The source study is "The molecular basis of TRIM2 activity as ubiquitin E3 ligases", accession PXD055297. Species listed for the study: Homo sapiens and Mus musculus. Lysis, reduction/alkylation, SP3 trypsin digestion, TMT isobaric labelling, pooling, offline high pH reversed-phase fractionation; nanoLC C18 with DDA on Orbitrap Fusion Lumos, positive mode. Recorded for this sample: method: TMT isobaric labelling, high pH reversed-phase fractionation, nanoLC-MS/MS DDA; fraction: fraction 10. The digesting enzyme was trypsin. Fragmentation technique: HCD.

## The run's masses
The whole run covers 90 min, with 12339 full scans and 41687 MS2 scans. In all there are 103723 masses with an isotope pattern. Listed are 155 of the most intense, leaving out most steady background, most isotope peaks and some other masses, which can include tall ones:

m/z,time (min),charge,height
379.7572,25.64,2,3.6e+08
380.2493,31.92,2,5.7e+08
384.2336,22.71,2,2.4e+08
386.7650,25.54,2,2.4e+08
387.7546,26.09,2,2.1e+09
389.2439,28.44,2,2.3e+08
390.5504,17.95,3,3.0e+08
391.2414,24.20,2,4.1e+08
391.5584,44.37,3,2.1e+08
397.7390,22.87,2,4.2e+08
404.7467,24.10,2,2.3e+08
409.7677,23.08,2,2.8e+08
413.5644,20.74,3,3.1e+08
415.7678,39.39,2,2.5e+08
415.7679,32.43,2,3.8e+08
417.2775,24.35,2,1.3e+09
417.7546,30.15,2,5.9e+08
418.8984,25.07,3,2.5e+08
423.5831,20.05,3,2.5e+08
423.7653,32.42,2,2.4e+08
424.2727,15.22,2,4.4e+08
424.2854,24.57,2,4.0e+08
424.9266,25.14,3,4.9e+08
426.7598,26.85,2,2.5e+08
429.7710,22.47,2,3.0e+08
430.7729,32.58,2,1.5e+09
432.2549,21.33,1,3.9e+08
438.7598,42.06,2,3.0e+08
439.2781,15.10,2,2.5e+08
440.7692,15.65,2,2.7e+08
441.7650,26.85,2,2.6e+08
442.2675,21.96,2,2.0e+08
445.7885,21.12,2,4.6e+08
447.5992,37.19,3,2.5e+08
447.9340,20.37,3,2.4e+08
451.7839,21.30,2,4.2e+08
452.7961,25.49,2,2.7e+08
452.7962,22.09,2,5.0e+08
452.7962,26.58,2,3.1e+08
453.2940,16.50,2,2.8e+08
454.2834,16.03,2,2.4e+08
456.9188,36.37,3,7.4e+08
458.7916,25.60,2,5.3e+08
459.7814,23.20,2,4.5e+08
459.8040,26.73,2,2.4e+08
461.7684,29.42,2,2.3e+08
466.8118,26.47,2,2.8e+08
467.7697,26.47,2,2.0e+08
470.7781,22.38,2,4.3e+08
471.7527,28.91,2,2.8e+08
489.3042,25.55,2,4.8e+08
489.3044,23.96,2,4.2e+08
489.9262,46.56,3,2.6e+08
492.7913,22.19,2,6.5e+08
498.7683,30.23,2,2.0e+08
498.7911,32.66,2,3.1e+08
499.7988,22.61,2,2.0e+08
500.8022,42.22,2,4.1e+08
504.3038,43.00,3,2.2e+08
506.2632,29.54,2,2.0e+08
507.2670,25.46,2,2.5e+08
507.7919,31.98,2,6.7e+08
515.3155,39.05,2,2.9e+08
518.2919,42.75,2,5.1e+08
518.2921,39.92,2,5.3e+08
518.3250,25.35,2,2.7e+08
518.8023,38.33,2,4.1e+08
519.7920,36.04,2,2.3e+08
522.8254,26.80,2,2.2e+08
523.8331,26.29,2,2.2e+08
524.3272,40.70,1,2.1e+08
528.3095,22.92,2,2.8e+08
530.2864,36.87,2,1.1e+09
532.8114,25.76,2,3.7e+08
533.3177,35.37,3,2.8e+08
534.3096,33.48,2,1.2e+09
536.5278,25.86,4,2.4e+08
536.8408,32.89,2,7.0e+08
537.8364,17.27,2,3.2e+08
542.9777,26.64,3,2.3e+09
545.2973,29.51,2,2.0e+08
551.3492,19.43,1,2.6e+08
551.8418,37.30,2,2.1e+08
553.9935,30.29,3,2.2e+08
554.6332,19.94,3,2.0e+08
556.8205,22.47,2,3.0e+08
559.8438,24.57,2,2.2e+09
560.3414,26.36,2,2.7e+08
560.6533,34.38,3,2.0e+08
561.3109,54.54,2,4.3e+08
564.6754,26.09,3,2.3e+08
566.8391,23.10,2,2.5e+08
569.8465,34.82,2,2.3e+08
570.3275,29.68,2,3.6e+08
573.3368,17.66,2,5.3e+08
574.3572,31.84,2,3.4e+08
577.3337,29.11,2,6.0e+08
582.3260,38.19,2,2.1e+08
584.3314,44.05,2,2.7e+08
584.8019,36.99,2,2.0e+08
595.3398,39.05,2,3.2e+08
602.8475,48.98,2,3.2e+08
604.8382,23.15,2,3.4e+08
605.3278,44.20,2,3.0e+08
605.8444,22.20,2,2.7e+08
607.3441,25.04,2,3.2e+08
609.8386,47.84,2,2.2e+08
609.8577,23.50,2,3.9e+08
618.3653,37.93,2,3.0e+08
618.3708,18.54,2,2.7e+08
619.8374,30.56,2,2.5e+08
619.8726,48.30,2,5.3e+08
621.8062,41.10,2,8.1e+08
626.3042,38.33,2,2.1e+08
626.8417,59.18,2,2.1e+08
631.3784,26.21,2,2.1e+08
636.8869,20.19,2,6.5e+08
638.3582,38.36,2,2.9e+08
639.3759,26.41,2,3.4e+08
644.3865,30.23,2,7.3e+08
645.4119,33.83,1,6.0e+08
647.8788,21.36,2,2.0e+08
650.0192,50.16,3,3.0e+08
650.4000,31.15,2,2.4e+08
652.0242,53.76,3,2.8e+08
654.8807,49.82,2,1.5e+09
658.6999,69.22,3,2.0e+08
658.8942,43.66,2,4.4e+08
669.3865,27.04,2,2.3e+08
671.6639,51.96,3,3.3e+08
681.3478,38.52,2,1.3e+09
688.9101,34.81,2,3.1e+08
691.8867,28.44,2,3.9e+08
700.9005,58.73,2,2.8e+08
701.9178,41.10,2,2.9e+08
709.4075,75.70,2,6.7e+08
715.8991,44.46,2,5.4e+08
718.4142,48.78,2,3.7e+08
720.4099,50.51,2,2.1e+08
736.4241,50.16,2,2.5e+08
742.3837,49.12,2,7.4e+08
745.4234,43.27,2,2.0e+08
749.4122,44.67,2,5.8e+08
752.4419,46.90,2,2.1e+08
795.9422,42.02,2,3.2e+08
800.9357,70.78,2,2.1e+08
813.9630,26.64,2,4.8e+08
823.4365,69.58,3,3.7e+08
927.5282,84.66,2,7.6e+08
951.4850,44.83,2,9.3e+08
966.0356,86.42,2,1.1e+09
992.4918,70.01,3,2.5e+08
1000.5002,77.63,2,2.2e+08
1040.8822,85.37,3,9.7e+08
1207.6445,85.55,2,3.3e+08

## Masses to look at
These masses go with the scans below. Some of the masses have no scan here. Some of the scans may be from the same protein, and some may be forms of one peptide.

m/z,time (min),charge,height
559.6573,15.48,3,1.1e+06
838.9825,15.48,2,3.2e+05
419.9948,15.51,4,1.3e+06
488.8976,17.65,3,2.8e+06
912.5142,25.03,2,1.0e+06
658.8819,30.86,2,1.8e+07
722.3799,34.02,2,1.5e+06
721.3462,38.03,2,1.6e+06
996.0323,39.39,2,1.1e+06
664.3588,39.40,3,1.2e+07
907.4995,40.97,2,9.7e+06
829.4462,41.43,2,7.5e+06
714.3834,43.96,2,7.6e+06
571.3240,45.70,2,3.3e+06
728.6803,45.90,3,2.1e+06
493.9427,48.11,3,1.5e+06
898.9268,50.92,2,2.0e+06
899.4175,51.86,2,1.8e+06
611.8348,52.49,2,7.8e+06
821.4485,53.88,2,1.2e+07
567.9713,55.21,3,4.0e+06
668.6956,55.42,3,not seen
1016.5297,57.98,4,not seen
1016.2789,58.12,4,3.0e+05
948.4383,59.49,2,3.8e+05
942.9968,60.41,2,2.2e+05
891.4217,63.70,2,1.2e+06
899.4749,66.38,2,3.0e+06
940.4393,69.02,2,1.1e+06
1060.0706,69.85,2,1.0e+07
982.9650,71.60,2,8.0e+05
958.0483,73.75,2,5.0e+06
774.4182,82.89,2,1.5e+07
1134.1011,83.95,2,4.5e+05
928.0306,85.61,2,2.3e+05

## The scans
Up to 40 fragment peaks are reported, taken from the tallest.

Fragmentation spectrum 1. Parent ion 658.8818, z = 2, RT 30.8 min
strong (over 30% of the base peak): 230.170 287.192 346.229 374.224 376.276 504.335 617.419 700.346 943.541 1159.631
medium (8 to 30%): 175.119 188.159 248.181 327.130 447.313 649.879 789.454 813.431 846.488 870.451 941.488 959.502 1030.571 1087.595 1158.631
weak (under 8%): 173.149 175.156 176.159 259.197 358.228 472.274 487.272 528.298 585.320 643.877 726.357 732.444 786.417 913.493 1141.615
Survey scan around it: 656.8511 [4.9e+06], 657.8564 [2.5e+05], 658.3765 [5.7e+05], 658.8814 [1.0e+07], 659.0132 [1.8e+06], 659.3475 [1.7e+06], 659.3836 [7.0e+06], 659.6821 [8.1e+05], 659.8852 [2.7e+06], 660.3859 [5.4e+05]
Annotated peaks: y1 +K(+229.16) 376.276 | y2 +A 447.313 | y3 +G 504.335 | y4 +L 617.419 | y5 +D 732.444 | y7 +GG 846.488 | y8 +P 943.541 | y8^2+ 472.274 | y9 +S 1030.571 | b1 +(+229.16)-G 287.192 | b2 +S 374.224 | b4 +PG 528.298 | b5 +G 585.320 | b6 +D 700.346 | b7 +L 813.431 | b8 +G 870.451 | b9 +A 941.488 | a1 259.197 | a2 346.229 | a9 913.493 | parent-18^2+ 649.879 | int PGGD 327.130 | whole tag 230.170
Proposed peptide: (+229.16)-GSPGGDLGAK(+229.16)
How sure: 0.99
Protein: Glycylpeptide N-tetradecanoyltransferase 2 (Nmt2, O70311)

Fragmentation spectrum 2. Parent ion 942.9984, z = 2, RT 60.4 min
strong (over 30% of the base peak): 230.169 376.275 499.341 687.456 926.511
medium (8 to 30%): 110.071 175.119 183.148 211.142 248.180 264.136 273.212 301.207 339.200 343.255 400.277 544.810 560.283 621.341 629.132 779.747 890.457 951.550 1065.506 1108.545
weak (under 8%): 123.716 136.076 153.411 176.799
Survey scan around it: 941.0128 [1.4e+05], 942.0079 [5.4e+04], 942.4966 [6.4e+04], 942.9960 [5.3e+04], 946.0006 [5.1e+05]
Annotated peaks: none made
Proposed peptide: no reliable match

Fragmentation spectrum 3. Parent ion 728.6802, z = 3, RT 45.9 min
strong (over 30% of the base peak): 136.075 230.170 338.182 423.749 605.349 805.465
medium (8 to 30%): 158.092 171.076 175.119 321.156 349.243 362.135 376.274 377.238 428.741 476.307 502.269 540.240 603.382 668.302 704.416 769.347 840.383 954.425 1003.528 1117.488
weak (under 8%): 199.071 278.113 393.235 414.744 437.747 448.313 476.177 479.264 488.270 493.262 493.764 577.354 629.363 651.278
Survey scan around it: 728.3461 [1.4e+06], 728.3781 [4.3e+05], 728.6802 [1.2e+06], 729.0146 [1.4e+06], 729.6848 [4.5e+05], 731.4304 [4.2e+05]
Annotated peaks: y1 +R 175.119 | y2 +Y 338.182 | y4 +SD 540.240 | y5 +Q 668.302 | y6 +T 769.347 | y7 +A 840.383 | y8 +N 954.425 | y9 +Y 1117.488 | b1 +(+229.16)-F 377.238 | b2 +V 476.307 | b3 +E 605.349 | b4 +V 704.416 | y1-17 158.092 | y2-17 321.156 | y5-17 651.278 | b7-64 1003.528 | a1 349.243 | a2 448.313 | a3 577.354 | int YN 278.113 | Imm-Y 136.075 | whole tag 230.170
Proposed peptide: (+229.16)-FVEVM(+15.99)SEYNATQSDYR
How sure: 0.90
Protein: Syntaxin-1A (Stx1a, O35526)

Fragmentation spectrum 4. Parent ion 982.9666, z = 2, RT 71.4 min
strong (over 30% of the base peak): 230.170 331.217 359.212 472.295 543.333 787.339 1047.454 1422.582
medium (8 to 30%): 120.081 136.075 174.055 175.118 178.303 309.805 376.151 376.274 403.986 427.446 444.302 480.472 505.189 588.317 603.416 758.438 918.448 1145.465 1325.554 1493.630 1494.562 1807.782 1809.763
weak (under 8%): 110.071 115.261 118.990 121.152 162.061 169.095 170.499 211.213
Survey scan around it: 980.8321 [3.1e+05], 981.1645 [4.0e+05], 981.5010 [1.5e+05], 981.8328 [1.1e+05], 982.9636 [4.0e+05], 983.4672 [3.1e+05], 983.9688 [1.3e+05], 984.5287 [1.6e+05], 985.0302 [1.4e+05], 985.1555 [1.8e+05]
Annotated peaks: none made
Proposed peptide: unidentified

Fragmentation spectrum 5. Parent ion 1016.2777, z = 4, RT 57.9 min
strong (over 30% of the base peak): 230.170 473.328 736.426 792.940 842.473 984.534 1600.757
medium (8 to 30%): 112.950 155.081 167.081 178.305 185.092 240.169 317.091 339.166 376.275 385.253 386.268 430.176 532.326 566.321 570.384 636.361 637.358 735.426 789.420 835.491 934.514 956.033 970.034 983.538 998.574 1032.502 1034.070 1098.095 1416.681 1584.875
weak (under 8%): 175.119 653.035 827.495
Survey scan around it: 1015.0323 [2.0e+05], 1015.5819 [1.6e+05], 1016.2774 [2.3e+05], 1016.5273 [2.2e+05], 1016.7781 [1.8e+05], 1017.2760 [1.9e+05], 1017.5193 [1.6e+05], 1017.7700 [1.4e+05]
Annotated peaks: y1 +R 175.119 | y3 +PL 385.253 | y4 +F 532.326 | y7 +AGE 789.420 | y9 +NE 1032.502 | y13 1416.681 | y15 +PS 1600.757 | b1 +(+229.16)-R 386.268 | b10^2+ 735.426 | b11 +D 1584.875 | b11^2+ 792.940 | b12^2+ +V 842.473 | b14^2+ +PS 934.514 | b15^2+ +A 970.034 | b16^2+ +Q 1034.070 | b17^2+ +Q 1098.095 | whole tag 230.170
Proposed peptide: (+229.16)-RPETK(+229.16)PGSTGDVPSAQQPGIPSPSAENEAGEFPLR
How sure: 0.90
Protein: Raftlin (Rftn1, Q6A0D4)

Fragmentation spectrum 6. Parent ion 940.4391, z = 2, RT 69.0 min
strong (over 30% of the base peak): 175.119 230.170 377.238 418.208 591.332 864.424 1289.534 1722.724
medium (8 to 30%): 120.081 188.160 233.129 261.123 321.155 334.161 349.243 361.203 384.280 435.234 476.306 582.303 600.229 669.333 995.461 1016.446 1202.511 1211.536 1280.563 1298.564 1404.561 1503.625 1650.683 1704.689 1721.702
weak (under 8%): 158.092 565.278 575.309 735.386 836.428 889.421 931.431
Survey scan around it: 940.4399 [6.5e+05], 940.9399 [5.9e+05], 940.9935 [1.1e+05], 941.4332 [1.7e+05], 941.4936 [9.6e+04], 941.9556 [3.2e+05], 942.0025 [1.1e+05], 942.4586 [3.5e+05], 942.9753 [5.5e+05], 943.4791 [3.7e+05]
Annotated peaks: y1 +R 175.119 | y3 +PY 435.234 | y4 +F 582.303 | y5 +S 669.333 | y8 +MSE 1016.446 | y10 +GE 1202.511 | y11 +S 1289.534 | y12 +D 1404.561 | y13 +V 1503.625 | b1 +(+229.16)-F 377.238 | b2 +V 476.306 | b3 +D 591.332 | b5 +SG 735.386 | b6 +E 864.424 | b7 +M 995.461 | b9 +SE 1211.536 | b10 +S 1298.564 | y1-17 158.092 | y2-17 321.155 | y3-17 418.208 | y4-17 565.278 | b10-18 1280.563 | a1 349.243 | a6 836.428 | parent-18^2+ 931.431 | int PY-28 233.129 | int PY 261.123 | Imm-F 120.081 | whole tag 230.170
Proposed peptide: (+229.16)-FVDSGEMSESFPYR
How sure: 0.95
Protein: Histone lysine acetyltransferase CREBBP (Crebbp, P45481)

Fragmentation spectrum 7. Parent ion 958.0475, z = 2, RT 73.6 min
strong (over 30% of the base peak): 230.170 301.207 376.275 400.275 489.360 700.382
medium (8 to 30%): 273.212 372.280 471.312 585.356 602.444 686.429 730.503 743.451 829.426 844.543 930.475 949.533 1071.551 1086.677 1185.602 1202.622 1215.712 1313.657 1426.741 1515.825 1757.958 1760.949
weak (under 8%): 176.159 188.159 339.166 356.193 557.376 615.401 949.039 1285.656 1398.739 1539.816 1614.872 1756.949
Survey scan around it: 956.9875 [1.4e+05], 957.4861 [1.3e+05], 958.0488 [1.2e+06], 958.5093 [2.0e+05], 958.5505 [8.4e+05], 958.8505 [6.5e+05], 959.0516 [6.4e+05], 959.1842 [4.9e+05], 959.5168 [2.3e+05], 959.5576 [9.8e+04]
Annotated peaks: y1 +K(+229.16) 376.275 | y2 +L 489.360 | y3 +L 602.444 | y4 +Q 730.503 | y5 +N 844.543 | y7 +EL 1086.677 | y8 +E 1215.712 | y11 +AND 1515.825 | b1 +(+229.16)-A 301.207 | b2 +V 400.275 | b3 +A 471.312 | b4 +N 585.356 | b5 +D 700.382 | b6 +E 829.426 | b8 +EL 1071.551 | b9 +N 1185.602 | b10 +Q 1313.657 | b11 +L 1426.741 | b12 +L 1539.816 | a1 273.212 | a2 372.280 | a10 1285.656 | a11 1398.739 | parent-18^2+ 949.039 | parent-17^2+ 949.533 | int LNQ 356.193 | whole tag 230.170
Proposed peptide: (+229.16)-AVANDEELNQLLK(+229.16)
How sure: 0.99
Protein: Core histone macro-H2A.2 (Macroh2a2, Q8CCK0) (or a close relative)

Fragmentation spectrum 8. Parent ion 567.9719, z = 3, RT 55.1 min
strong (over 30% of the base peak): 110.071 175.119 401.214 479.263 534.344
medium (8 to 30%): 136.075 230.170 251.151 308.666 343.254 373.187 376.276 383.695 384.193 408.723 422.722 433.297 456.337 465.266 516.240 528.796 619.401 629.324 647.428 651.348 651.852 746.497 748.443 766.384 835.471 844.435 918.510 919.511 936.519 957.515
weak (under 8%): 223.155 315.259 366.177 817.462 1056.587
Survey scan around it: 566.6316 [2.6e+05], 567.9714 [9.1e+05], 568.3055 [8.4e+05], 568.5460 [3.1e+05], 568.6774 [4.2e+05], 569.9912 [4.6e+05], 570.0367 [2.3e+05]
Annotated peaks: y1 +R 175.119 | y3 +PE 401.214 | y4 +D 516.240 | y5 +L 629.324 | y6 +H 766.384 | y6^2+ 383.695 | b1 +(+229.16)-I 343.254 | b2 +L 456.337 | b3 +Y 619.401 | b4 +E 748.443 | b5 +S 835.471 | b6 +T 936.519 | b9^2+ +HLD 651.348 | b5-18 817.462 | b6-18 918.510 | a1 315.259 | int HL-28 223.155 | int HL 251.151 | int HLD 366.177 | Imm-H 110.071 | Imm-Y 136.075 | whole tag 230.170 | b9^2+ isotope 651.852 | b6-18 isotope 919.511
Proposed peptide: (+229.16)-ILYESTHLDPER
How sure: 0.99
Protein: Cytochrome c oxidase assembly protein COX20, mitochondrial (Cox20, Q9D7J4)

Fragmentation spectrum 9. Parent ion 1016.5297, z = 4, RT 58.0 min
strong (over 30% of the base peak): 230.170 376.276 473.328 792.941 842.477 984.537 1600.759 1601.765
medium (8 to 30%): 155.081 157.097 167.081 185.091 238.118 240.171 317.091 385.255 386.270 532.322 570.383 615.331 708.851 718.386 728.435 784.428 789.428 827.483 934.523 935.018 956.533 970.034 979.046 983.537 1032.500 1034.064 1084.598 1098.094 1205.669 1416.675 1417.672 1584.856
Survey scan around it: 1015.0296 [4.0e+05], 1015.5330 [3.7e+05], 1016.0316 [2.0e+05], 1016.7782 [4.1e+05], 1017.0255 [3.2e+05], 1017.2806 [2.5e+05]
Annotated peaks: y3 +PLR 385.255 | y4 +F 532.322 | y6 +GE 718.386 | y7 +A 789.428 | y9 +NE 1032.500 | y13 1416.675 | y13^2+ 708.851 | y15 +PS 1600.759 | b1 +(+229.16)-R 386.270 | b11 1584.856 | b11^2+ 792.941 | b12^2+ +V 842.477 | b14^2+ +PS 934.523 | b15^2+ +A 970.034 | b16^2+ +Q 1034.064 | b17^2+ +Q 1098.094 | b11-17^2+ 784.428 | int PG 155.081 | int PS-28 157.097 | int PS-18 167.081 | int PS 185.091 | whole tag 230.170 | b14^2+ isotope 935.018 | y13 isotope 1417.672 | y15 isotope 1601.765
Proposed peptide: (+229.16)-RPETK(+229.16)PGSTGDVPSAQQPGIPSPSAENEAGEFPLR selected as M+1
How sure: 0.90
Protein: Raftlin (Rftn1, Q6A0D4)

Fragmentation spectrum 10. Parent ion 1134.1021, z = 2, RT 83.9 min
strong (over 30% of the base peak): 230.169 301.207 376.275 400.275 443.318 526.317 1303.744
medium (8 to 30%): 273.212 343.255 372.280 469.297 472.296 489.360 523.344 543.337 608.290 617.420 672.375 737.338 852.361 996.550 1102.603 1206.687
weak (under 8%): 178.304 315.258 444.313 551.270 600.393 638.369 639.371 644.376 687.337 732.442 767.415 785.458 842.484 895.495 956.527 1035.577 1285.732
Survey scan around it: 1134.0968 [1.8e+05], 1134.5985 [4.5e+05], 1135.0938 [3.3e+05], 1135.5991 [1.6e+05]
Annotated peaks: y1 +K(+229.16) 376.275 | y2 +F 523.344 | y3 +D 638.369 | y4 +E 767.415 | b1 +(+229.16)-L 343.255 | b2 +E 472.296 | b3 +A 543.337 | b4 +E 672.375 | b5 +L 785.458 | b6 +G 842.484 | b7 +N 956.527 | a1 315.258 | whole tag 230.169
Proposed peptide: (+229.16)-LEAELGNM(+15.99)QGLVEDFK(+229.16)
How sure: 0.99
Protein: Keratin, type II cytoskeletal 8 (Krt8, P11679) (or a close relative)

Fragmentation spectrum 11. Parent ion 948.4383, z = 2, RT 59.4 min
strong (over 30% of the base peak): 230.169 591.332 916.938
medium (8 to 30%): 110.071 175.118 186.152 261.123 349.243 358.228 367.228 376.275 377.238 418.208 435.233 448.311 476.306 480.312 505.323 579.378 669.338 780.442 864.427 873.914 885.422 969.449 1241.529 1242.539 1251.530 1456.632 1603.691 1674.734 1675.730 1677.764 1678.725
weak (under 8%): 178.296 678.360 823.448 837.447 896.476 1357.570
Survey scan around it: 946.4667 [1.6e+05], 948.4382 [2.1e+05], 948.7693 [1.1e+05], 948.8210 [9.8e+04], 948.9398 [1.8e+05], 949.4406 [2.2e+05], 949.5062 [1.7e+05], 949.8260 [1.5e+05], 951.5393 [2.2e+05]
Against scan 6, this peptide measures about 16.00 Da heavier. Shared peaks include that scan's b1, b2, b3, b6, y1, y3 and y5.
Annotated peaks: y1 +R 175.118 | y3 +PY 435.233 | y5 +SF 669.338 | b1 +(+229.16)-F 377.238 | b2 +V 476.306 | b3 +D 591.332 | b4 +S 678.360 | b6 +GE 864.427 | y3-17 418.208 | a1 349.243 | a2 448.311 | whole tag 230.169
Proposed peptide: (+229.16)-FVDSGEM(+15.99)SESFPYR
How sure: 0.99
Protein: Histone lysine acetyltransferase CREBBP (Crebbp, P45481)

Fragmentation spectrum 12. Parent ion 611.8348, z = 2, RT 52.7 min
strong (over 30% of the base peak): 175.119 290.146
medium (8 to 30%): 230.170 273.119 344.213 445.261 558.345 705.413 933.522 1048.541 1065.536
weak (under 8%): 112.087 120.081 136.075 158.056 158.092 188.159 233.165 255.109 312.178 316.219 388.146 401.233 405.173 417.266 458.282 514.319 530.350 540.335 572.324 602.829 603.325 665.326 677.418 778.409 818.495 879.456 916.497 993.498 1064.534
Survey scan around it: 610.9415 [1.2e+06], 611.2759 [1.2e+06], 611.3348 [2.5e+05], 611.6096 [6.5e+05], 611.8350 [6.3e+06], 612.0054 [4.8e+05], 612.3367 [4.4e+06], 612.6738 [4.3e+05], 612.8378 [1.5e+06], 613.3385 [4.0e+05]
Annotated peaks: y1 +R 175.119 | y2 +D 290.146 | y3 +D 405.173 | y5 +FI 665.326 | y6 +L 778.409 | y7 +T 879.456 | b1 +(+229.16)-N 344.213 | b2 +T 445.261 | b3 +L 558.345 | b4 +F 705.413 | b5 +I 818.495 | b6 +D 933.522 | y1-17 158.092 | y2-17 273.119 | y3-17 388.146 | b3-18 540.335 | b6-17 916.497 | a1 316.219 | a2 417.266 | a3 530.350 | a4 677.418 | parent-18^2+ 602.829 | parent-17^2+ 603.325 | Imm-R-17 112.087 | Imm-F 120.081 | whole tag 230.170
Proposed peptide: (+229.16)-NTLFIDDR
How sure: 0.99
Protein: Acid ceramidase (Asah1, Q9WV54)

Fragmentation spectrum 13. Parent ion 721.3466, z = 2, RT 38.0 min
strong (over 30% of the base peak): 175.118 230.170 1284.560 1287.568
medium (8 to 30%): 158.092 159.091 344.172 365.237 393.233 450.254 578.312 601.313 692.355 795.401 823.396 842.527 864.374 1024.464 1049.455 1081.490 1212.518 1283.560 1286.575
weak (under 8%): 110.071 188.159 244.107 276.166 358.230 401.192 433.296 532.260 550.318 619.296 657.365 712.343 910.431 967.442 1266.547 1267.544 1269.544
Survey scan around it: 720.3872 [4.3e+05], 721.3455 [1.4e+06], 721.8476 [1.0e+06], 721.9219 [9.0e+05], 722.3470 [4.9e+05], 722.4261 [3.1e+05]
Annotated peaks: y1 +R 175.118 | y5 532.260 | y6 +S 619.296 | y9 +GGM 864.374 | y11 +GQ 1049.455 | b1 +(+229.16)-Y 393.233 | b2 +G 450.254 | b3 +Q 578.312 | b5 +GG 692.355 | b6 +M 823.396 | b7 +S 910.431 | b8 +G 967.442 | b9 +G 1024.464 | b10 +G 1081.490 | y1-17 158.092 | y2-17 344.172 | y3-17 401.192 | a1 365.237 | a3 550.318 | a6 795.401 | parent-18^2+ 712.343 | int GW 244.107 | Imm-W 159.091 | whole tag 230.170
Proposed peptide: (+229.16)-YGQGGMSGGGWR
How sure: 0.99
Protein: Heterogeneous nuclear ribonucleoprotein H3 (HNRNPH3, P31942, Homo sapiens)

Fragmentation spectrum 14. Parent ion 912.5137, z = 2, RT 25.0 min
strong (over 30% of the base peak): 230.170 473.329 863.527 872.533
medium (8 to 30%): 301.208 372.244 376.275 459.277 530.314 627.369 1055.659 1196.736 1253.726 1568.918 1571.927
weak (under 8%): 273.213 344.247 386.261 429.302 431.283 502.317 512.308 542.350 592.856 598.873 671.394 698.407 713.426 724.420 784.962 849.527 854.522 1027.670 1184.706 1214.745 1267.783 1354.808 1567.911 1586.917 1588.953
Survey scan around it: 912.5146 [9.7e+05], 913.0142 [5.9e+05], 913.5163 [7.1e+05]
Annotated peaks: none made
Proposed peptide: unknown

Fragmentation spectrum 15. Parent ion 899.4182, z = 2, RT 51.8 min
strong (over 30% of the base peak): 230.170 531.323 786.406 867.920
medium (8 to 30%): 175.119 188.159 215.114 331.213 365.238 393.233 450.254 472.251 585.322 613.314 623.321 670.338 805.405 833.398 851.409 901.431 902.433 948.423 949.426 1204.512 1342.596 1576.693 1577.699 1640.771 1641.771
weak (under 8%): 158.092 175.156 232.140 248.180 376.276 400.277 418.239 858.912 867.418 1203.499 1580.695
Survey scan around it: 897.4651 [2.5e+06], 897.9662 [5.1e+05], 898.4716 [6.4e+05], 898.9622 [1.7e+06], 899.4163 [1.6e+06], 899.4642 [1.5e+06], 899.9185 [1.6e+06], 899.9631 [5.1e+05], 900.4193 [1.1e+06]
Annotated peaks: y1 +R 175.119 | y2 +G 232.140 | y4 +SV 418.239 | y5 +L 531.323 | b1 +(+229.16)-Y 393.233 | b2 +G 450.254 | b3 +Y 613.314 | b4 +G 670.338 | b5 +Y 833.398 | b6 +N(+0.98) 948.423 | y1-17 158.092 | y2-17 215.114 | y8-64 786.406 | y9-64 901.431 | a1 365.238 | a3 585.322 | a5 805.405 | parent-64^2+ 867.418 | whole tag 230.170 | y9-64 isotope 902.433 | b6 isotope 949.426
Proposed peptide: (+229.16)-YGYGYN(+0.98)GM(+15.99)DLSVGR
How sure: 0.98
Protein: Homeobox protein Hox-A5 (Hoxa5, P09021)

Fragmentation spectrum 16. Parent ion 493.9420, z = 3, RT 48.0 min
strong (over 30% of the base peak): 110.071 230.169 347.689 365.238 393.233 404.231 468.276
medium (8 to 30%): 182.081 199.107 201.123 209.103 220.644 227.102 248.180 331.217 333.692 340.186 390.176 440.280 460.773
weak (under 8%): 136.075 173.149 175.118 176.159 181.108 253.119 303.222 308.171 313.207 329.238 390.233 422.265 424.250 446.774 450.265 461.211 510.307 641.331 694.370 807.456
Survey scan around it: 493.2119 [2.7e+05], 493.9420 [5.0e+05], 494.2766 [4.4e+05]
Annotated peaks: y1 +Y 182.081 | y2 +A 253.119 | y3 +H 390.176 | y4 +A 461.211 | b1 +(+229.16)-T 331.217 | b2 +H 468.276 | b4 +PE 694.370 | b4^2+ 347.689 | b5 +L 807.456 | b5^2+ 404.231 | b6^2+ +L 460.773 | b7^2+ +V 510.307 | b2-18 450.265 | a1 303.222 | a2 440.280 | int AH-28 181.108 | int PE-28 199.107 | int AH 209.103 | int PE 227.102 | int VAH 308.171 | int PEL 340.186 | Imm-H 110.071 | Imm-Y 136.075 | whole tag 230.169
Proposed peptide: (+229.16)-THPELLVAHAY
How sure: 0.99
Protein: Heme oxygenase 1 (Hmox1, P14901)

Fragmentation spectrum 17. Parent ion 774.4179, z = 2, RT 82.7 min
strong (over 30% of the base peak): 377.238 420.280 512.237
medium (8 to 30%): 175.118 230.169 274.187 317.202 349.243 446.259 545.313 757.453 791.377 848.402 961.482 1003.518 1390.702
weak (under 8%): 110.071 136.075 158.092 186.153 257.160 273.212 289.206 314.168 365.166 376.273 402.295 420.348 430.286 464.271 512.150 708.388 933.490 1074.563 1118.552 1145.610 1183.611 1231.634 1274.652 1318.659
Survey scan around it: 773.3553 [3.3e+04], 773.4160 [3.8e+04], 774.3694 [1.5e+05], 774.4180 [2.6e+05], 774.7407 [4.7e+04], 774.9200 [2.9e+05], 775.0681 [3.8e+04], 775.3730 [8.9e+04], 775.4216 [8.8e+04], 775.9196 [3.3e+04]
Annotated peaks: y1 +R 175.118 | y2 +V 274.187 | y7 757.453 | y9 +MD 1003.518 | y10 +D 1118.552 | y11 +L 1231.634 | b1 +(+229.16)-S 317.202 | b2 +L 430.286 | b3 +D 545.313 | b5 +MD 791.377 | b6 +G 848.402 | b7 +I 961.482 | b8 +I 1074.563 | b9 +A 1145.610 | b10 +E 1274.652 | y1-17 158.092 | y2-17 257.160 | a1 289.206 | a2 402.295 | a7 933.490 | int IAE 314.168 | whole tag 230.169
Proposed peptide: (+229.16)-SLDMDGIIAEVR
How sure: 0.99
Protein: Keratin, type II cytoskeletal 8 (Krt8, P11679) (or a close relative)

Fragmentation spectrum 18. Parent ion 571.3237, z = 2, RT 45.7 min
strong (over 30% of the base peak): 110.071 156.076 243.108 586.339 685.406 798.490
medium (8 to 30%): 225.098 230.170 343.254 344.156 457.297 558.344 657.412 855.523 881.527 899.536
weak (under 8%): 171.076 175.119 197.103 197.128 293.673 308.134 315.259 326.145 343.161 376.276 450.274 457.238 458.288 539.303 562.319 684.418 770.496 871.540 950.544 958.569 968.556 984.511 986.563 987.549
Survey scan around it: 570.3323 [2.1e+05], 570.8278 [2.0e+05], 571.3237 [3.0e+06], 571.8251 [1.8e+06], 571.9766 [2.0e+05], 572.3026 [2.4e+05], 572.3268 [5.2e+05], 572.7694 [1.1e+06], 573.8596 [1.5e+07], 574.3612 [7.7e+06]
Annotated peaks: y1 +H 156.076 | y2 +S 243.108 | y3 +T 344.156 | y4 +I 457.238 | b1 +(+229.16)-L 343.254 | b2 +N 457.297 | b3 +E 586.339 | b4 +V 685.406 | b5 +I 798.490 | b6 +T 899.536 | b7 +S 986.563 | y2-18 225.098 | y3-18 326.145 | b6-18 881.527 | b7-18 968.556 | a1 315.259 | a3 558.344 | a4 657.412 | a5 770.496 | a6 871.540 | a7 958.569 | parent-18^2+ 562.319 | int NEV 343.161 | Imm-H 110.071 | whole tag 230.170
Proposed peptide: (+229.16)-LNEVITSH
How sure: 0.99
Protein: Glycylpeptide N-tetradecanoyltransferase 2 (Nmt2, O70311)

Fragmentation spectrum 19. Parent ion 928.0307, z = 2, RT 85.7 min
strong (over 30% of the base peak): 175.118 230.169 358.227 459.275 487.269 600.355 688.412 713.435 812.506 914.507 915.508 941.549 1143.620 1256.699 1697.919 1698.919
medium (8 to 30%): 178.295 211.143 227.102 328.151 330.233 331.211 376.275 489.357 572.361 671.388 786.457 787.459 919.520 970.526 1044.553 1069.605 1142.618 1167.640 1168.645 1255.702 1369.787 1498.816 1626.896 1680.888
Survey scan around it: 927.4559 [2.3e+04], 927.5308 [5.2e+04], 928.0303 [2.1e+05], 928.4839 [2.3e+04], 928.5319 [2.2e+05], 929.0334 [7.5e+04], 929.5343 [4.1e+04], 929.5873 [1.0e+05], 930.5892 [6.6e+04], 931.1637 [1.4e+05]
Annotated peaks: y1 +R 175.118 | y3 +GV 331.211 | y6 +PLF 688.412 | y8 +PE 914.507 | y10 +VE 1142.618 | y11 +L 1255.702 | b1 +(+229.16)-Q 358.227 | b2 +E 487.269 | b3 +I 600.355 | b4 +L 713.435 | b5 +V 812.506 | b6 +E 941.549 | b8 +PE 1167.640 | y6-17 671.388 | a1 330.233 | a2 459.275 | a3 572.361 | parent-17^2+ 919.520 | int PL 211.143 | int EP 227.102 | whole tag 230.169 | b8 isotope 1168.645
Proposed peptide: (+229.16)-QEILVEPEPLFGVR
How sure: 0.99
Protein: UBX domain-containing protein 7 (Ubxn7, Q6P5G6)

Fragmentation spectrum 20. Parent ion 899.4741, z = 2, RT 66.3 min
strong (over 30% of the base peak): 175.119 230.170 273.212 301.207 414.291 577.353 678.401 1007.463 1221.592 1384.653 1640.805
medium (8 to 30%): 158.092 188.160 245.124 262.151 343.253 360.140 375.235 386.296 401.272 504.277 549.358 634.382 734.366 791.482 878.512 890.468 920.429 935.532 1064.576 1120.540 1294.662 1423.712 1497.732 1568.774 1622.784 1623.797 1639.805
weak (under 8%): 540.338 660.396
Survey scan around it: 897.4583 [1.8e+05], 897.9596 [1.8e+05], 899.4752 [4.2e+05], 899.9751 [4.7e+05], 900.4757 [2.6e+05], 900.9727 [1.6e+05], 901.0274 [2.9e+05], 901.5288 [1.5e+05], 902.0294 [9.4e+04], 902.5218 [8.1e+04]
Annotated peaks: y1 +R 175.119 | y2 +S 262.151 | y3 +L 375.235 | y4 +E 504.277 | y6 +TE 734.366 | y8 +GE 920.429 | y9 +S 1007.463 | y10 +L 1120.540 | y11 +T 1221.592 | y12 +Y 1384.653 | y13 +L 1497.732 | b1 +(+229.16)-A 301.207 | b2 +L 414.291 | b3 +Y 577.353 | b4 +T 678.401 | b5 +L 791.482 | b6 +S 878.512 | b7 +G 935.532 | b8 +E 1064.576 | b10 +TE 1294.662 | b11 +E 1423.712 | y1-17 158.092 | y2-17 245.124 | b4-18 660.396 | a1 273.212 | a2 386.296 | a3 549.358 | parent-18^2+ 890.468 | int ETE 360.140 | whole tag 230.170
Proposed peptide: (+229.16)-ALYTLSGETEELSR
How sure: 0.99
Protein: Calmodulin-regulated spectrin-associated protein 3 (Camsap3, Q80VC9)

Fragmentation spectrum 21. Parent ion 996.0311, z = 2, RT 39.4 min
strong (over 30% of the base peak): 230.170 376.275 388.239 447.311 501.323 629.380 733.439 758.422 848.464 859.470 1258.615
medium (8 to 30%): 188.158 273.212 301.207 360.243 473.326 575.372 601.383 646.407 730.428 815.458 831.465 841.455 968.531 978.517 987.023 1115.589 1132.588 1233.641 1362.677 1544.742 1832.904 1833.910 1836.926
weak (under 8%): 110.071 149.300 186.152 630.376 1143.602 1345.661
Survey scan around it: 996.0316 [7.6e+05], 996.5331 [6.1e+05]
Annotated peaks: y1 +K(+229.16) 376.275 | y2 +A 447.311 | y3 +Q 575.372 | y4 +A 646.407 | y5 +S 733.439 | y6 +D 848.464 | y8 +HF 1132.588 | y9 +T 1233.641 | y10 +E 1362.677 | b1 +(+229.16)-A 301.207 | b2 +S 388.239 | b3 +L 501.323 | b4 +Q 629.380 | b5 +E 758.422 | b6 +T 859.470 | b8 +HF 1143.602 | b9 +D 1258.615 | b10 +S 1345.661 | b12 +AQ 1544.742 | b6-18 841.455 | b7-18 978.517 | a1 273.212 | a2 360.243 | a3 473.326 | a4 601.383 | a5 730.428 | parent-18^2+ 987.023 | Imm-H 110.071 | whole tag 230.170
Proposed peptide: (+229.16)-ASLQETHFDSAQAK(+229.16)
How sure: 0.99
Protein: UBX domain-containing protein 7 (Ubxn7, Q6P5G6)

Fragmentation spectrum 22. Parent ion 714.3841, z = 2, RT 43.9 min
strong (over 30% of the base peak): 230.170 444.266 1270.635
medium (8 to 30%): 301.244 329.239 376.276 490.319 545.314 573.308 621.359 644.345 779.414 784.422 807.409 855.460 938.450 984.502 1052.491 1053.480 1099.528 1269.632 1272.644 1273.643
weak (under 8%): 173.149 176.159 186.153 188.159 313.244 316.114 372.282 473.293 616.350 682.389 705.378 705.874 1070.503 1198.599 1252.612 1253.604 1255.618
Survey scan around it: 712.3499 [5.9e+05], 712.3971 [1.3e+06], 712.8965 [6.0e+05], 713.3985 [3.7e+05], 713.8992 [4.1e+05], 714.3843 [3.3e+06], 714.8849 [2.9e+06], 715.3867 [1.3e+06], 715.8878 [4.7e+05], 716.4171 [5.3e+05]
Annotated peaks: y1 +K(+229.16) 376.276 | y2 +N 490.319 | y3 +M 621.359 | y4 +Y 784.422 | y5 +A 855.460 | y6 +E 984.502 | y7 +D 1099.528 | b1 +(+229.16)-V 329.239 | b2 +D 444.266 | b3 +E 573.308 | b4 +A 644.345 | b5 +Y 807.409 | b6 +M 938.450 | b7 +N 1052.491 | y2-17 473.293 | a1 301.244 | a3 545.314 | a4 616.350 | a5 779.414 | parent-18^2+ 705.378 | parent-17^2+ 705.874 | int DEA 316.114 | whole tag 230.170
Proposed peptide: (+229.16)-VDEAYMNK(+229.16)
How sure: 0.99
Protein: Keratin, type II cytoskeletal 8 (Krt8, P11679) (or a close relative)

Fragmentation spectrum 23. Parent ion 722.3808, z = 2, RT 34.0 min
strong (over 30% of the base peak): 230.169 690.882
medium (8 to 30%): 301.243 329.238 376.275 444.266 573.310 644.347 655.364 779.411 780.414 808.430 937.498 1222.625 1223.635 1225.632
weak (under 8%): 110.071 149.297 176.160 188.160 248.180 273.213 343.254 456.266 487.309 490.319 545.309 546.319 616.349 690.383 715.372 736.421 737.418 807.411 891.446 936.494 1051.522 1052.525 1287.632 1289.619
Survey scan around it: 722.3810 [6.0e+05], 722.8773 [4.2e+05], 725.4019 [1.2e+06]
Relative to scan 22, this peptide measures about 15.99 Da heavier. Recurring here: that scan's b1, b2, b3, b4, b5, y1 and y2.
Annotated peaks: y1 +K(+229.16) 376.275 | y2 +N 490.319 | b1 +(+229.16)-V 329.238 | b2 +D 444.266 | b3 +E 573.310 | b4 +A 644.347 | b5 +Y 807.411 | y4-64 736.421 | y6-64 936.494 | y7-64 1051.522 | a1 301.243 | a3 545.309 | a4 616.349 | a5 779.411 | parent-64^2+ 690.383 | whole tag 230.169
Proposed peptide: (+229.16)-VDEAYM(+15.99)NK(+229.16)
How sure: 0.99
Protein: Keratin, type II cytoskeletal 8 (Krt8, P11679) (or a close relative)

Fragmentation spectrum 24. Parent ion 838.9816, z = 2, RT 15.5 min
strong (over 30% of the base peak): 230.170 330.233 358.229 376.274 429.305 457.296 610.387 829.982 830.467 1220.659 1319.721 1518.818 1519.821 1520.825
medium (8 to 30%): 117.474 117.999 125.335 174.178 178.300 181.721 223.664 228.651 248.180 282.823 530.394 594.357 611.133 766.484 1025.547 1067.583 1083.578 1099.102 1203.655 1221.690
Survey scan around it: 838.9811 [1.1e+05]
Annotated peaks: y1 +K(+229.16) 376.274 | y3 +PH 610.387 | y4 +R 766.484 | y8 1220.659 | y9 +V 1319.721 | b1 +(+229.16)-Q 358.229 | b2 +V 457.296 | b3 +H 594.357 | b7 1067.583 | y8-17 1203.655 | a1 330.233 | a2 429.305 | parent-18^2+ 829.982 | parent-17^2+ 830.467 | whole tag 230.170
Proposed peptide: (+229.16)-QVHTSERPHK(+229.16)
How sure: 0.85
Protein: POZ (BTB) and AT hook-containing zinc finger 1 (Patz1, Q5NBY9)

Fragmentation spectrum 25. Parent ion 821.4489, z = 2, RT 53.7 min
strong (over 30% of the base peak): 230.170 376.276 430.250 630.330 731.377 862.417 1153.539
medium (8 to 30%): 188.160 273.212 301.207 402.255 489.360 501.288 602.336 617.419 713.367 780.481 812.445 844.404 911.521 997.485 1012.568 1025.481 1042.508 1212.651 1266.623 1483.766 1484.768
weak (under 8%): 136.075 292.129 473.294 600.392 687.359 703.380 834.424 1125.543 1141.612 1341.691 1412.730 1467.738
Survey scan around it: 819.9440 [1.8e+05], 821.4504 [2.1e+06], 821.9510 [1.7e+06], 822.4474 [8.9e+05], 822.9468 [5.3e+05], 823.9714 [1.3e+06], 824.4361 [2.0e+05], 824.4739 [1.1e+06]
Annotated peaks: y1 +K(+229.16) 376.276 | y2 +I 489.360 | y3 +Q 617.419 | y4 +Y 780.481 | y5 +M 911.521 | y6 +T 1012.568 | y7 +E 1141.612 | y8 +A 1212.651 | y9 +E 1341.691 | b1 +(+229.16)-A 301.207 | b2 +E 430.250 | b3 +A 501.288 | b4 +E 630.330 | b5 +T 731.377 | b6 +M 862.417 | b7 +Y 1025.481 | b8 +Q 1153.539 | b9 +I 1266.623 | y3-17 600.392 | b5-18 713.367 | b6-18 844.404 | a1 273.212 | a2 402.255 | a3 473.294 | a4 602.336 | a5 703.380 | a6 834.424 | a7 997.485 | a8 1125.543 | parent-18^2+ 812.445 | int YQ 292.129 | Imm-Y 136.075 | whole tag 230.170
Proposed peptide: (+229.16)-AEAETMYQIK(+229.16)
How sure: 0.99
Protein: Keratin, type II cytoskeletal 8 (Krt8, P11679) (or a close relative)

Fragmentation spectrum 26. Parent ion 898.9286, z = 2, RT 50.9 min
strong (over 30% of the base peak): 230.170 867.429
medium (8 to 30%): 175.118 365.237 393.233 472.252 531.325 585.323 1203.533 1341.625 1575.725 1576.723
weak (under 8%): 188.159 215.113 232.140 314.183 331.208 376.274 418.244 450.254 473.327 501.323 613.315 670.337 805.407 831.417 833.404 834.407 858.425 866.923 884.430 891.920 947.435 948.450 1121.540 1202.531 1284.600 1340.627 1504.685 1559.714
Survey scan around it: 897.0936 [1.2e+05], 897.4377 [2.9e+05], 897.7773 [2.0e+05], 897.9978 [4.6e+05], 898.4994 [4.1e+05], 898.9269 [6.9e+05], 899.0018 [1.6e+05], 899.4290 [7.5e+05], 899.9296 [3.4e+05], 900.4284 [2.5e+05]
Compared with scan 15, this peptide measures about 0.98 Da lighter. Shared peaks include that scan's b2, b3, b4, b5, y1, y2, y4 and y5. Moved by the same mass: that scan's b6 to 947.435.
Annotated peaks: y1 +R 175.118 | y2 +G 232.140 | y3 +V 331.208 | y4 +S 418.244 | y5 +L 531.325 | b1 +(+229.16)-Y 393.233 | b2 +G 450.254 | b3 +Y 613.315 | b4 +G 670.337 | b5 +Y 833.404 | b6 +N 947.435 | y2-17 215.113 | y3-17 314.183 | y13-64 1340.627 | b9-64 1202.531 | a1 365.237 | a3 585.323 | a5 805.407 | parent-64^2+ 866.923 | whole tag 230.170
Proposed peptide: (+229.16)-YGYGYNGM(+15.99)DLSVGR
How sure: 0.99
Protein: Homeobox protein Hox-A5 (Hoxa5, P09021)

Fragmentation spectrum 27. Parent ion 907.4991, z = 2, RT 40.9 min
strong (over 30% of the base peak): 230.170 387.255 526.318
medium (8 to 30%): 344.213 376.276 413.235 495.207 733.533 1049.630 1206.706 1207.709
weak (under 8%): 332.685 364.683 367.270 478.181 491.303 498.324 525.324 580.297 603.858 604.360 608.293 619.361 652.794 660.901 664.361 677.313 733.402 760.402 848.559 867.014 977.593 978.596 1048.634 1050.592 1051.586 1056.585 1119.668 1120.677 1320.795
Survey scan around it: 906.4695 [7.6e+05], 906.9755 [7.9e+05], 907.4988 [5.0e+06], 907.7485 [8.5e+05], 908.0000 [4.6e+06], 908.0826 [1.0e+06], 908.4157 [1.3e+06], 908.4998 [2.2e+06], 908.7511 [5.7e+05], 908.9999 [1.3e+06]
Annotated peaks: y1 +K(+229.16) 376.276 | y2 +K(+229.16) 733.533 | y3 +D 848.559 | y5 +AE 1048.634 | y6 +A 1119.668 | y7 +S 1206.706 | y7^2+ 603.858 | b1 +(+229.16)-N 344.213 | b2 +C(+47.98) 495.207 | b3 +L 608.293 | b2-17 478.181 | b4-18 677.313 | a3 580.297 | whole tag 230.170
Proposed peptide: (+229.16)-NC(+47.98)LSAAEDK(+229.16)K(+229.16)
How sure: 0.90
Protein: Core histone macro-H2A.2 (Macroh2a2, Q8CCK0)

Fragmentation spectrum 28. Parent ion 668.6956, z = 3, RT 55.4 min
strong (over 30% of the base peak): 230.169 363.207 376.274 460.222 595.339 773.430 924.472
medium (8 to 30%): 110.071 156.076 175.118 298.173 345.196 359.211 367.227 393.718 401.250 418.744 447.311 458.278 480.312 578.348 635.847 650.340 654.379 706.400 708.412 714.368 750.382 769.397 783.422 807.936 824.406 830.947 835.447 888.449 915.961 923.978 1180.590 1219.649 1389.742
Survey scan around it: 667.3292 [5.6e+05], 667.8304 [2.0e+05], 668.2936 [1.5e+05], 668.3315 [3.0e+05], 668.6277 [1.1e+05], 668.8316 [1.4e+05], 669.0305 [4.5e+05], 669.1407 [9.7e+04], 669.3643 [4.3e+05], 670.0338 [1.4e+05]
Annotated peaks: y1 +K(+229.16) 376.274 | y3 +FM 654.379 | y4 +E 783.422 | b1 +(+229.16)-E 359.211 | b2 +V 458.278 | b3 +H 595.339 | b3^2+ 298.173 | b4 +I 708.412 | b5^2+ +Q 418.744 | Imm-H 110.071 | whole tag 230.169
Proposed peptide: (+229.16)-EVHIQAENAEFMK(+229.16)
How sure: 0.90
Protein: Heme oxygenase 1 (Hmox1, P14901)

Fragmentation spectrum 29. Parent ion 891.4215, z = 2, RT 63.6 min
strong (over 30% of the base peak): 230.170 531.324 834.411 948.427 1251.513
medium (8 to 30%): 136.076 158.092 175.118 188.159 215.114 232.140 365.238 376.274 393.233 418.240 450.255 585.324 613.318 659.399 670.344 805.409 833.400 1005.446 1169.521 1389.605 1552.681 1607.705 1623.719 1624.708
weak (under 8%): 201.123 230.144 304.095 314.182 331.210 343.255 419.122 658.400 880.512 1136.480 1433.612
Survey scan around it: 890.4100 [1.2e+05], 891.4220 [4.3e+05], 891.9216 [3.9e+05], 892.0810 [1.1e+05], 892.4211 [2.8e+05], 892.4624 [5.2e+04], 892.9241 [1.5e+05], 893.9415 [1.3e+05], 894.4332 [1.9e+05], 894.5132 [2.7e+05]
Relative to scan 15, the neutral mass is about 15.99 Da lighter. The peaks in common include scan 15's b3, b4, b5, b6, y1, y2, y4 and y5.
Annotated peaks: y1 +R 175.118 | y2 +G 232.140 | y3 +V 331.210 | y4 +S 418.240 | y5 +L 531.324 | y8 +GMD 834.411 | y11 +GYN(+0.98) 1169.521 | y13 +GY 1389.605 | b1 +(+229.16)-Y 393.233 | b2 +G 450.255 | b3 +Y 613.318 | b4 +G 670.344 | b5 +Y 833.400 | b6 +N(+0.98) 948.427 | b7 +G 1005.446 | b8 +M 1136.480 | b9 +D 1251.513 | b13 1607.705 | y1-17 158.092 | y2-17 215.114 | y3-17 314.182 | b11-18 1433.612 | a1 365.238 | a3 585.324 | a5 805.409 | int LS 201.123 | int N(+0.98)GM 304.095 | int N(+0.98)GMD 419.122 | Imm-Y 136.076 | whole tag 230.170
Proposed peptide: (+229.16)-YGYGYN(+0.98)GMDLSVGR
How sure: 0.99
Protein: Homeobox protein Hox-A5 (Hoxa5, P09021)

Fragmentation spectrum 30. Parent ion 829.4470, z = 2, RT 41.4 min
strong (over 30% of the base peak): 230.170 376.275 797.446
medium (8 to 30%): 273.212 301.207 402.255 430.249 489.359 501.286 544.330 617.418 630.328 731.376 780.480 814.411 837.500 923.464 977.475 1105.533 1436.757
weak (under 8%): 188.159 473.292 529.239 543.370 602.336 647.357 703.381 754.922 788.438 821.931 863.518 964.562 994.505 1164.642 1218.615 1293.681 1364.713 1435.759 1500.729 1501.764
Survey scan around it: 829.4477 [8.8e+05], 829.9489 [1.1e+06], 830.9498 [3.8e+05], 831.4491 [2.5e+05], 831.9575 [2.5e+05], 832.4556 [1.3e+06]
Compared with scan 25, the neutral mass is about 16.00 Da heavier. Shared peaks include that scan's b2, b3, b4, b5, y1, y2, y3 and y4.
Annotated peaks: y1 +K(+229.16) 376.275 | y2 +I 489.359 | y3 +Q 617.418 | y4 +Y 780.480 | b1 +(+229.16)-A 301.207 | b2 +E 430.249 | b3 +A 501.286 | b4 +E 630.328 | b5 +T 731.376 | y5-64 863.518 | y6-64 964.562 | y8-64 1164.642 | y9-64 1293.681 | b6-64 814.411 | b7-64 977.475 | b8-64 1105.533 | b9-64 1218.615 | a1 273.212 | a2 402.255 | a3 473.292 | a4 602.336 | a5 703.381 | parent-64^2+ 797.446 | whole tag 230.170
Proposed peptide: (+229.16)-AEAETM(+15.99)YQIK(+229.16)
How sure: 0.99
Protein: Keratin, type II cytoskeletal 8 (Krt8, P11679) (or a close relative)

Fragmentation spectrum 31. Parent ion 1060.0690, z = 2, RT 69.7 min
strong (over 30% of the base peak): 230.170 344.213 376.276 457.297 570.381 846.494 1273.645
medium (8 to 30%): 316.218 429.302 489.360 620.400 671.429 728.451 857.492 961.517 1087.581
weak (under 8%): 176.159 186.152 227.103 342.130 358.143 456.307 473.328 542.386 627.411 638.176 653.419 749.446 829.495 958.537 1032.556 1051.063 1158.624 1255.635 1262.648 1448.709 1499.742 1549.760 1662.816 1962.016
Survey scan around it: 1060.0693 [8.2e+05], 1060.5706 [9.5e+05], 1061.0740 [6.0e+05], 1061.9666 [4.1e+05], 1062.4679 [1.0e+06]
Annotated peaks: y1 +K(+229.16) 376.276 | y2 +I 489.360 | y3 +M 620.400 | y4 +E 749.446 | y5 +P 846.494 | y6 +D 961.517 | y7 +A 1032.556 | y9 +TE 1262.648 | y11 +GE 1448.709 | y12 +T 1549.760 | b1 +(+229.16)-N 344.213 | b2 +L 457.297 | b3 +L 570.381 | b4 +T 671.429 | b5 +G 728.451 | b6 +E 857.492 | b7 +T 958.537 | b8 +E 1087.581 | b9 +A 1158.624 | b10 +D 1273.645 | b12 +PE 1499.742 | b4-18 653.419 | b10-18 1255.635 | a1 316.218 | a2 429.302 | a3 542.386 | a6 829.495 | parent-18^2+ 1051.063 | int PE 227.103 | int DPE 342.130 | int PEM 358.143 | whole tag 230.170
Proposed peptide: (+229.16)-NLLTGETEADPEMIK(+229.16)
How sure: 0.99
Protein: Putative lipid scramblase CLPTM1 (Clptm1, Q8VBZ3)

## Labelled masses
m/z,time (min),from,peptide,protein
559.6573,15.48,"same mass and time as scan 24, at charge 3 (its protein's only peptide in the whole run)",(+229.16)-QVHTSERPHK(+229.16),Patz1 (rests on one peptide)
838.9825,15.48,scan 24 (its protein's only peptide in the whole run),(+229.16)-QVHTSERPHK(+229.16),Patz1 (rests on one peptide)
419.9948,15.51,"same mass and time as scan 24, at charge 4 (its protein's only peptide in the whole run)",(+229.16)-QVHTSERPHK(+229.16),Patz1 (rests on one peptide)
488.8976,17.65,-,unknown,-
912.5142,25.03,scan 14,unknown,-
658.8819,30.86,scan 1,(+229.16)-GSPGGDLGAK(+229.16),Nmt2
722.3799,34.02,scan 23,(+229.16)-VDEAYM(+15.99)NK(+229.16),Krt8 (or a close relative)
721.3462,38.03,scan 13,(+229.16)-YGQGGMSGGGWR,HNRNPH3
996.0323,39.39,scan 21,(+229.16)-ASLQETHFDSAQAK(+229.16),Ubxn7
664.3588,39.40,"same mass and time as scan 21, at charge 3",(+229.16)-ASLQETHFDSAQAK(+229.16),Ubxn7
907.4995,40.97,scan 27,(+229.16)-NC(+47.98)LSAAEDK(+229.16)K(+229.16),Macroh2a2
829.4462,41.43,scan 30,(+229.16)-AEAETM(+15.99)YQIK(+229.16),Krt8 (or a close relative)
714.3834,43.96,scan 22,(+229.16)-VDEAYMNK(+229.16),Krt8 (or a close relative)
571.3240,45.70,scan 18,(+229.16)-LNEVITSH,Nmt2
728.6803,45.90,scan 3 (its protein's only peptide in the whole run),(+229.16)-FVEVM(+15.99)SEYNATQSDYR,Stx1a (rests on one peptide)
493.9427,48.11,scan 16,(+229.16)-THPELLVAHAY,Hmox1
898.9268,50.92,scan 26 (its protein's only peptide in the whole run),(+229.16)-YGYGYNGM(+15.99)DLSVGR,Hoxa5 (rests on one peptide)
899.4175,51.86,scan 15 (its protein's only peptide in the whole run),(+229.16)-YGYGYN(+0.98)GM(+15.99)DLSVGR,Hoxa5 (rests on one peptide)
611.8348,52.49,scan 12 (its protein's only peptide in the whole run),(+229.16)-NTLFIDDR,Asah1 (rests on one peptide)
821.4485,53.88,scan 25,(+229.16)-AEAETMYQIK(+229.16),Krt8 (or a close relative)
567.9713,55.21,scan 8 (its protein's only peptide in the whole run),(+229.16)-ILYESTHLDPER,Cox20 (rests on one peptide)
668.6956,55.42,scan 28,(+229.16)-EVHIQAENAEFMK(+229.16),Hmox1
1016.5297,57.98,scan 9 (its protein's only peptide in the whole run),(+229.16)-RPETK(+229.16)PGSTGDVPSAQQPGIPSPSAENEAGEFPLR selected as M+1,Rftn1 (rests on one peptide)
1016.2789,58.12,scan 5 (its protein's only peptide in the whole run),(+229.16)-RPETK(+229.16)PGSTGDVPSAQQPGIPSPSAENEAGEFPLR,Rftn1 (rests on one peptide)
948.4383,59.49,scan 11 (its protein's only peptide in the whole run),(+229.16)-FVDSGEM(+15.99)SESFPYR,Crebbp (rests on one peptide)
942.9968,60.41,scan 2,unknown,-
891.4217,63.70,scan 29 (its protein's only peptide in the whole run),(+229.16)-YGYGYN(+0.98)GMDLSVGR,Hoxa5 (rests on one peptide)
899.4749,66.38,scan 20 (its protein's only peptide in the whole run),(+229.16)-ALYTLSGETEELSR,Camsap3 (rests on one peptide)
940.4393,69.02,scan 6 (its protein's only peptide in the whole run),(+229.16)-FVDSGEMSESFPYR,Crebbp (rests on one peptide)
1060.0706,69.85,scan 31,(+229.16)-NLLTGETEADPEMIK(+229.16),Clptm1
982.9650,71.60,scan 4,unknown,-
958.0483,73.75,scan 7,(+229.16)-AVANDEELNQLLK(+229.16),Macroh2a2 (or a close relative)
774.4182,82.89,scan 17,(+229.16)-SLDMDGIIAEVR,Krt8 (or a close relative)
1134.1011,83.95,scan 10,(+229.16)-LEAELGNM(+15.99)QGLVEDFK(+229.16),Krt8 (or a close relative)
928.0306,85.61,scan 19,(+229.16)-QEILVEPEPLFGVR,Ubxn7

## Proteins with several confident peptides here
- Scans 1 and 18: 2 peptides of Glycylpeptide N-tetradecanoyltransferase 2 (Nmt2, O70311). These scans cover residues 37-46 and 161-168 of its 529 residues.
- Scans 7 and 27: 2 peptides of Core histone macro-H2A.2 (Macroh2a2, Q8CCK0). These scans cover residues 84-96 and 296-305 of its 372 residues. 1 of the peptides could also come from a close relative.
- Scans 10, 17, 22, 23, 25 and 30: 4 peptides of Keratin, type II cytoskeletal 8 (Krt8, P11679). These scans cover residues 167-182, 206-213, 259-270 and 282-291 of its 490 residues.
- Scans 16 and 28: 2 peptides of Heme oxygenase 1 (Hmox1, P14901). These scans cover residues 23-35 and 124-134 of its 289 residues.
- Scans 19 and 21: 2 peptides of UBX domain-containing protein 7 (Ubxn7, Q6P5G6). These scans cover residues 85-98 and 274-287 of its 467 residues.